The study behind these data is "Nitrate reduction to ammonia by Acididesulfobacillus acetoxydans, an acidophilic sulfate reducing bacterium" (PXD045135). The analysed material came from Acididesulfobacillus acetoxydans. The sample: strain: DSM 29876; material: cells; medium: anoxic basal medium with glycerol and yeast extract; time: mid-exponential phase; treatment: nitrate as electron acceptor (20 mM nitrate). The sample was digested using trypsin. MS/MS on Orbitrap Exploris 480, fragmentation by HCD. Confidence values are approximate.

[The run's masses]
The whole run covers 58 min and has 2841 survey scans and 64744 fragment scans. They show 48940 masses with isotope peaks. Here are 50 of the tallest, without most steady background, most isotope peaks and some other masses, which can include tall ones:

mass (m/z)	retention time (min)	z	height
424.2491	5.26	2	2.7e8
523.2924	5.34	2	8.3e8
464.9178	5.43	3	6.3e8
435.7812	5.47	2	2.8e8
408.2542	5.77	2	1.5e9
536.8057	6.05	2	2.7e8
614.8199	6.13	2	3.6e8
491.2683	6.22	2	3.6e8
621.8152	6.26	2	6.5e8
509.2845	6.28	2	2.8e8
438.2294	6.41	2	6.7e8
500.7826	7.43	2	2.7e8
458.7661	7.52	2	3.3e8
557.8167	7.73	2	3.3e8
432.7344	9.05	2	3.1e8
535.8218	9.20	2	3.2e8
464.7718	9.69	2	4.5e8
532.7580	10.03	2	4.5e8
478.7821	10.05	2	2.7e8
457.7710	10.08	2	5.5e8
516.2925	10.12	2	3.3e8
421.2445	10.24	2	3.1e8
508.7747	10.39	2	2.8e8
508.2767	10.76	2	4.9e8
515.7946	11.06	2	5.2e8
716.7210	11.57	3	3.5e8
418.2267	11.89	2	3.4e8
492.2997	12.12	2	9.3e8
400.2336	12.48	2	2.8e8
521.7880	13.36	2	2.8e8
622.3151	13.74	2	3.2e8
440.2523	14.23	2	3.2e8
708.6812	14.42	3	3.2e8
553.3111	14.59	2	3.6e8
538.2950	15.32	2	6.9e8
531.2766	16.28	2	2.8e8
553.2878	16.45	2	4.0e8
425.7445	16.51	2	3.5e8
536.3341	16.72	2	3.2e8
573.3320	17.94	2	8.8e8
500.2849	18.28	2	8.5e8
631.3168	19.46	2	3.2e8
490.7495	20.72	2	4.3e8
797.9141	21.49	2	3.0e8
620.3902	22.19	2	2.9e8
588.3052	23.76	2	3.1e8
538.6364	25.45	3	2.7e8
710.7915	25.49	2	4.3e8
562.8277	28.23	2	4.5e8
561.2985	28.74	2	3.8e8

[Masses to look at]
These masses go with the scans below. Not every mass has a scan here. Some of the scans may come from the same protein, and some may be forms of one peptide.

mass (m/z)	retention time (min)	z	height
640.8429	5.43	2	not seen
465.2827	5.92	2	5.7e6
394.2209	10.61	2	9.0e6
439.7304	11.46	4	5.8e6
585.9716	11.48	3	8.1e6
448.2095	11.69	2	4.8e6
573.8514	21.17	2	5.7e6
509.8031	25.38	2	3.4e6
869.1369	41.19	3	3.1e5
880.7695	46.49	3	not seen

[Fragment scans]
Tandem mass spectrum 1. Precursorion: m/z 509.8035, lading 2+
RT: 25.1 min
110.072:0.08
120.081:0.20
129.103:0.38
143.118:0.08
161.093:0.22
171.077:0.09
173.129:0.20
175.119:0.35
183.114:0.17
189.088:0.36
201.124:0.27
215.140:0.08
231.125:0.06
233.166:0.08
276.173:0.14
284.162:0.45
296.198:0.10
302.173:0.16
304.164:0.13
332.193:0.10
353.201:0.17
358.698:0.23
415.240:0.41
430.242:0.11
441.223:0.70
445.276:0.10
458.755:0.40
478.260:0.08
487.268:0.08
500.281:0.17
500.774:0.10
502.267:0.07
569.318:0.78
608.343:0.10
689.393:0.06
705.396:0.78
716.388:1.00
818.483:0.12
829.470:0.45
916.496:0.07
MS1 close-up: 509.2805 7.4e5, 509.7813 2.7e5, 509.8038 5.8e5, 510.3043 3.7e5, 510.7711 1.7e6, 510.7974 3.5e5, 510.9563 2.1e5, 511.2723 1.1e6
Leading candidate: VTIPYLQGK, probability 99%
Source protein: 3-methyl-2-oxobutanoate hydroxymethyltransferase (DEACI_0739, A0A8S0W6R3)
What each peak is:
* 129.103 = y1-H2O
* 173.129 = a2
* 183.114 = b2-H2O
* 201.124 = b2
* 296.198 = b3-H2O
* 332.193 = y3
* 353.201 = y6++
* 445.276 = y4
* 502.267 = PYLQ internal
* 608.343 = y5
* 705.396 = y6
* 818.483 = y7

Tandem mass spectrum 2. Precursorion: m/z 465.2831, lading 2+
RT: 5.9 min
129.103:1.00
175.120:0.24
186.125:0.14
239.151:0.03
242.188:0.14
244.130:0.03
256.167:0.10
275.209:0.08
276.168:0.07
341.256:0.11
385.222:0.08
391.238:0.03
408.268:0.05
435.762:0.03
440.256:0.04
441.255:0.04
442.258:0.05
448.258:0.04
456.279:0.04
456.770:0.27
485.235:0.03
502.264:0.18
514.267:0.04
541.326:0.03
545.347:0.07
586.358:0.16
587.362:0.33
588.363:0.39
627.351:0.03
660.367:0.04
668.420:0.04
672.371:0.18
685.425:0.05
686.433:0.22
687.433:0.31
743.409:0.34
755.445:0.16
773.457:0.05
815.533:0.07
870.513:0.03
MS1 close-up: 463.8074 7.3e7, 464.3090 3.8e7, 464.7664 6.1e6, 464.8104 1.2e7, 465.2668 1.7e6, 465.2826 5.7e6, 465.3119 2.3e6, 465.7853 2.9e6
Leading candidate: RIDELKR, probability 99%
Source protein: Uncharacterized protein (DEACI_1936, A0A8S0Y2X2)
What each peak is:
* 175.120 = y1
* 385.222 = b3
* 456.279 = precursor-H2O++
* 456.770 = precursor-NH3++
* 514.267 = b4
* 545.347 = y4
* 627.351 = b5
* 660.367 = y5
* 755.445 = b6
* 773.457 = y6

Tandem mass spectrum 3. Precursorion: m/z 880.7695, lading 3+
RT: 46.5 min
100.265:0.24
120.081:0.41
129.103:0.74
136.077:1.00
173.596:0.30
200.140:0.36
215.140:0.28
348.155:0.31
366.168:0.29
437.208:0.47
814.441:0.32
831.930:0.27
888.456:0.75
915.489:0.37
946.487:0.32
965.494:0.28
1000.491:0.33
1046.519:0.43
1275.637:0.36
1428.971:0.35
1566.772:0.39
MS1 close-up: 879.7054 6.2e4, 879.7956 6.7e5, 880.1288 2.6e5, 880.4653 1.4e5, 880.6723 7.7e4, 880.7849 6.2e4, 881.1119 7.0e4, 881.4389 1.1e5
Leading candidate: TTYALAEDPLYQDLMTATSHLTGK, probability 90%
Source protein: 4-hydroxybutyryl-CoA dehydratase/vinylacetyl-CoA-Delta-isomerase (DEACI_0207, A0A8S0WVH0)
What each peak is:
* 129.103 = y1-H2O
* 136.077 = imm. Y
* 215.140 = LT internal
* 348.155 = b3-H2O
* 366.168 = b3
* 437.208 = b4
* 814.441 = y8
* 888.456 = y16++
* 915.489 = y9
* 1046.519 = y10

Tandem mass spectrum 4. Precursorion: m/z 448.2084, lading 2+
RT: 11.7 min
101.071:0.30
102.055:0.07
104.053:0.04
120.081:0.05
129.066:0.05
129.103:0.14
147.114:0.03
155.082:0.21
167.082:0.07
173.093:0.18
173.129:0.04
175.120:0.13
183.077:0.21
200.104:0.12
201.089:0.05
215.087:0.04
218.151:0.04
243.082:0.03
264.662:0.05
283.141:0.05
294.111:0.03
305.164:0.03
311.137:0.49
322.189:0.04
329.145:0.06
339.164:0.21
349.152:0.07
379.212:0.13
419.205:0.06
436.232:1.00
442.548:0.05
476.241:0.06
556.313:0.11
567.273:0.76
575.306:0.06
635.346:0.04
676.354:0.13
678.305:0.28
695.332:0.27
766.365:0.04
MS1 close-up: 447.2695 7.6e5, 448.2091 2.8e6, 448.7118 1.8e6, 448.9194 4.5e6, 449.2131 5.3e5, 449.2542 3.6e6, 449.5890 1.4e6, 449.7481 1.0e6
Leading candidate: EAQMGGFR, probability 99%
Source protein: 3-methyl-2-oxobutanoate hydroxymethyltransferase (DEACI_0739, A0A8S0W6R3)
What each peak is:
* 101.071 = imm. Q
* 102.055 = a1
* 104.053 = imm. M
* 120.081 = imm. F
* 173.093 = a2
* 175.120 = y1
* 183.077 = b2-H2O
* 200.104 = AQ internal
* 201.089 = b2
* 305.164 = y2-NH3
* 311.137 = b3-H2O
* 322.189 = y2
* 329.145 = b3
* 379.212 = y3
* 419.205 = y4-NH3
* 436.232 = y4
* 567.273 = y5
* 678.305 = y6-NH3
* 695.332 = y6
* 766.365 = y7

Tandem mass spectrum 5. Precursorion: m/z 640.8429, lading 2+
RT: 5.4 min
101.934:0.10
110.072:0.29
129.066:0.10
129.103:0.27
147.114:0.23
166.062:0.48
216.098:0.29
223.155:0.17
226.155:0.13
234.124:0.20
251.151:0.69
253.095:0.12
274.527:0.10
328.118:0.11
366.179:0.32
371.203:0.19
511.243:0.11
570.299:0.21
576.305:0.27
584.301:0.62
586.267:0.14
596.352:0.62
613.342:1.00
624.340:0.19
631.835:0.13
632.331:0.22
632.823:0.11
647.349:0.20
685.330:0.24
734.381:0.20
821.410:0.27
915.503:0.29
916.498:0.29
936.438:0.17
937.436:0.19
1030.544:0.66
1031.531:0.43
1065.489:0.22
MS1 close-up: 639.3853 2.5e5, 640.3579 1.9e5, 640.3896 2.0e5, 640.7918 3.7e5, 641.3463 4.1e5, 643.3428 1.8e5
Leading candidate: IHDGYVPKHSK, probability 99%
Source protein: 3-methyl-2-oxobutanoate hydroxymethyltransferase (DEACI_0739, A0A8S0W6R3)
What each peak is:
* 110.072 = imm. H
* 129.103 = y1-H2O
* 147.114 = y1
* 223.155 = a2
* 226.155 = PK internal
* 251.151 = b2
* 253.095 = HD internal
* 366.179 = b3
* 371.203 = y3
* 584.301 = y10++
* 586.267 = b5
* 596.352 = y5
* 631.835 = precursor-H2O++
* 632.331 = precursor-NH3++
* 685.330 = b6
* 915.503 = y8
* 1030.544 = y9
Likely co-fragmented peptide: TNEDSSAAATASR (2+, m/z 640.79): b2 216.098, y7 647.349, y8 734.381, y9 821.410, y10 936.438, y11 1065.489

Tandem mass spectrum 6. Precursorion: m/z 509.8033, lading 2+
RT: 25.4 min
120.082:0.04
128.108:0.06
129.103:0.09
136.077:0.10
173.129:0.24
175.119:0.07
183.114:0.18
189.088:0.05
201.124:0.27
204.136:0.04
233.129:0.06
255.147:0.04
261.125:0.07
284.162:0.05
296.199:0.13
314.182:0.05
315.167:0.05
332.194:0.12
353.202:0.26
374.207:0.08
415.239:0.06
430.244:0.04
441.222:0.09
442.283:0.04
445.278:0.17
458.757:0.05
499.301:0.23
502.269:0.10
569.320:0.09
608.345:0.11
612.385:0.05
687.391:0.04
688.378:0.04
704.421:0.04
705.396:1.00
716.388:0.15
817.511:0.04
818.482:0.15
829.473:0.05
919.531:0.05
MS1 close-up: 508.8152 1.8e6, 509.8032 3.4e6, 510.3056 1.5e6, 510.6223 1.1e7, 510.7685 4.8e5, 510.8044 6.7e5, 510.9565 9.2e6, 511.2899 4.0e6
Same precursor as scan 1 and at about the same time. Recurring here: that scan's b2, y3, y4, y5, y6, y6++ and y7.
Leading candidate: VTIPYLQGK, probability 99%
Source protein: 3-methyl-2-oxobutanoate hydroxymethyltransferase (DEACI_0739, A0A8S0W6R3)
What each peak is:
* 129.103 = y1-H2O
* 136.077 = imm. Y
* 173.129 = a2
* 183.114 = b2-H2O
* 201.124 = b2
* 204.136 = y2
* 233.129 = PY-CO internal
* 261.125 = PY internal
* 296.199 = b3-H2O
* 314.182 = y3-H2O
* 315.167 = y3-NH3
* 332.194 = y3
* 353.202 = y6++
* 374.207 = IPY internal
* 445.278 = y4
* 502.269 = PYLQ internal
* 608.345 = y5
* 705.396 = y6
* 818.482 = y7
* 919.531 = y8

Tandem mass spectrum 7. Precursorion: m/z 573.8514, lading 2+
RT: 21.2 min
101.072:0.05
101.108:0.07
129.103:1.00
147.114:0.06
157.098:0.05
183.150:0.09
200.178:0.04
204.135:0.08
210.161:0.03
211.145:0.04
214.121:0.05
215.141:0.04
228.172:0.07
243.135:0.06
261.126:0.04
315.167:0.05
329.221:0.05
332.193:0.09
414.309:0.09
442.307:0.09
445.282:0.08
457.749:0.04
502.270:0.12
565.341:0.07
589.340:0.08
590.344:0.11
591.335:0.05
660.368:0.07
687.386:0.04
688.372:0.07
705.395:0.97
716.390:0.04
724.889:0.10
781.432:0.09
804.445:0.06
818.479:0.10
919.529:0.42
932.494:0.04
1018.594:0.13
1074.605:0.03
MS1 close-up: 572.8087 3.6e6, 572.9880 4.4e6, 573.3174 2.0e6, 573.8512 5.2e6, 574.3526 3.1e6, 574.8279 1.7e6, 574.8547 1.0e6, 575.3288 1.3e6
Against scan 1, the neutral mass is about 128.10 Da heavier. Recurring here: that scan's y3, y4, y6 and y7. Shifted by that mass: scan 1's b2 to 329.221 (b3 here).
Leading candidate: KVTIPYLQGK, probability 99%
Source protein: 3-methyl-2-oxobutanoate hydroxymethyltransferase (DEACI_0739, A0A8S0W6R3)
What each peak is:
* 101.072 = imm. Q
* 101.108 = a1
* 129.103 = y1-H2O
* 147.114 = y1
* 200.178 = a2
* 204.135 = y2
* 210.161 = b2-H2O
* 211.145 = b2-NH3
* 215.141 = TI internal
* 228.172 = b2
* 261.126 = PY internal
* 315.167 = y3-NH3
* 329.221 = b3
* 332.193 = y3
* 414.309 = a4
* 442.307 = b4
* 445.282 = y4
* 502.270 = PYLQ internal
* 565.341 = precursor-NH3++
* 688.372 = y6-NH3
* 705.395 = y6
* 818.479 = y7
* 919.529 = y8
* 1018.594 = y9

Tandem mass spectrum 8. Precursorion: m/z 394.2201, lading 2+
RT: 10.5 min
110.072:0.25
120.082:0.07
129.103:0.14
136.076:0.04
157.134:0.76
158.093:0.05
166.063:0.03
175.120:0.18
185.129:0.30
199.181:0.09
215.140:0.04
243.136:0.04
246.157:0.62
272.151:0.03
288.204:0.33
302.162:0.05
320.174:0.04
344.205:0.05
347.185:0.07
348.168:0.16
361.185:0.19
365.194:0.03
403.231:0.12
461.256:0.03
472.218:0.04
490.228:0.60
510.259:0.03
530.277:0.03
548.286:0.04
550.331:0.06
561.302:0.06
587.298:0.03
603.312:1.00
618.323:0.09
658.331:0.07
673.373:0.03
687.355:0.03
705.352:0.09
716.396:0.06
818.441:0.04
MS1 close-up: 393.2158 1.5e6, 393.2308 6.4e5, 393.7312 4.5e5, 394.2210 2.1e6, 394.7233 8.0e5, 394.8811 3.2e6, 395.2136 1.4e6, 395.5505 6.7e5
Leading candidate: ALIEDAR, probability 99%
Source protein: 3-methyl-2-oxobutanoate hydroxymethyltransferase (DEACI_0739, A0A8S0W6R3)
What each peak is:
* 157.134 = a2
* 158.093 = y1-NH3
* 175.120 = y1
* 185.129 = b2
* 215.140 = IE-CO internal
* 243.136 = IE internal
* 246.157 = y2
* 302.162 = y5++
* 361.185 = y3
* 472.218 = y4-H2O
* 490.228 = y4
* 603.312 = y5
* 716.396 = y6
Likely co-fragmented peptide: QVHLSGGTDLR (3+, m/z 394.88): y2 288.204, b3 365.194, y3 403.231, y5 561.302, y6 618.323, y7 705.352, y8 818.441

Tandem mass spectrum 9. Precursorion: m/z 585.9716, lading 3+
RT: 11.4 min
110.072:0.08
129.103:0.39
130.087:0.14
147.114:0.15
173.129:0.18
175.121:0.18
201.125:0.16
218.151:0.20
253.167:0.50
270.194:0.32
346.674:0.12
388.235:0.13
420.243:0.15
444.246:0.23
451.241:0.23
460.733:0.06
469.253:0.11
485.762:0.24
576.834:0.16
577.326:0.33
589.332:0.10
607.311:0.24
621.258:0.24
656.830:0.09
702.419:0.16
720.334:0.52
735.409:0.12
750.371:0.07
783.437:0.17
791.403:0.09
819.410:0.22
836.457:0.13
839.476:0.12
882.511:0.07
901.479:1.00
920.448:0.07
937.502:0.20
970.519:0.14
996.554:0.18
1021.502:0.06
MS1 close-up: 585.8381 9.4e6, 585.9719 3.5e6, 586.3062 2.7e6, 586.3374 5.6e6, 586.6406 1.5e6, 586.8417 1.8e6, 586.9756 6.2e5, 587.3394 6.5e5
Leading candidate: AYRDDVVTTKYPEAK, probability 99%
Source protein: 3-methyl-2-oxobutanoate hydroxymethyltransferase (DEACI_0739, A0A8S0W6R3)
What each peak is:
* 129.103 = y1-H2O
* 130.087 = y1-NH3
* 147.114 = y1
* 201.125 = y2-NH3
* 218.151 = y2
* 444.246 = y4
* 460.733 = b8++
* 469.253 = y8++
* 607.311 = y5
* 621.258 = b5
* 656.830 = b11++
* 720.334 = b6
* 735.409 = y6
* 791.403 = a7
* 819.410 = b7
* 836.457 = y7
* 920.448 = b8
* 937.502 = y8
* 1021.502 = b9
Likely co-fragmented peptide: LRPSLSEVNR (2+, m/z 585.84): y1 175.121, b2 270.194, y3 388.235, b7 783.437, b8 882.511, y8 901.479, b9 996.554

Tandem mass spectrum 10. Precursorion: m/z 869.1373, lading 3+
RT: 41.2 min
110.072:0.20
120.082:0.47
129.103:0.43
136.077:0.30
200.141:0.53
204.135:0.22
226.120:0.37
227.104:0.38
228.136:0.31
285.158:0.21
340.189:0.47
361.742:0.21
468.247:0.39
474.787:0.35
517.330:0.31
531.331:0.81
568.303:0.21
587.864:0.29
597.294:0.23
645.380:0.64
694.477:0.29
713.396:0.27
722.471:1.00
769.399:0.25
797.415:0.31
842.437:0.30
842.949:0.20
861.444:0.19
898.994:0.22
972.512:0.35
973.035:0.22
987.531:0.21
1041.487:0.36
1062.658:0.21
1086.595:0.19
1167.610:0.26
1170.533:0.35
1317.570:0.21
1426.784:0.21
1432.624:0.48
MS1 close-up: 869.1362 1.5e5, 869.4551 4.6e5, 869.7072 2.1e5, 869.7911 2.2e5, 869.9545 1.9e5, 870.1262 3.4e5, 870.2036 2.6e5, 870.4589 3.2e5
Leading candidate: no confident match

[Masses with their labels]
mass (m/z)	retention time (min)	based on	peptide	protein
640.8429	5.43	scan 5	IHDGYVPKHSK	3-methyl-2-oxobutanoate hydroxymethyltransferase (A0A8S0W6R3)
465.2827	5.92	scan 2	RIDELKR	Uncharacterized protein (A0A8S0Y2X2)
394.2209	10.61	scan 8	ALIEDAR	3-methyl-2-oxobutanoate hydroxymethyltransferase (A0A8S0W6R3)
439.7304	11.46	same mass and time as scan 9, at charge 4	AYRDDVVTTKYPEAK	3-methyl-2-oxobutanoate hydroxymethyltransferase (A0A8S0W6R3)
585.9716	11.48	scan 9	AYRDDVVTTKYPEAK	3-methyl-2-oxobutanoate hydroxymethyltransferase (A0A8S0W6R3)
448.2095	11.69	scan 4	EAQMGGFR	3-methyl-2-oxobutanoate hydroxymethyltransferase (A0A8S0W6R3)
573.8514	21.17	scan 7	KVTIPYLQGK	3-methyl-2-oxobutanoate hydroxymethyltransferase (A0A8S0W6R3)
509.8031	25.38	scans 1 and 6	VTIPYLQGK	3-methyl-2-oxobutanoate hydroxymethyltransferase (A0A8S0W6R3)
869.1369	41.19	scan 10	unlabelled	-
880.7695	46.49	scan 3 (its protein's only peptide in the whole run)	TTYALAEDPLYQDLMTATSHLTGK	4-hydroxybutyryl-CoA dehydratase/vinylacetyl-CoA-Delta-isomerase (A0A8S0WVH0) (rests on one peptide)

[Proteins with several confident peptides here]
- Scans 1, 4, 5, 6, 7, 8 and 9: 6 peptides of 3-methyl-2-oxobutanoate hydroxymethyltransferase (DEACI_0739, A0A8S0W6R3). These scans cover residues 8-17, 151-158, 169-175, 228-238 and 253-267 of its 285 residues.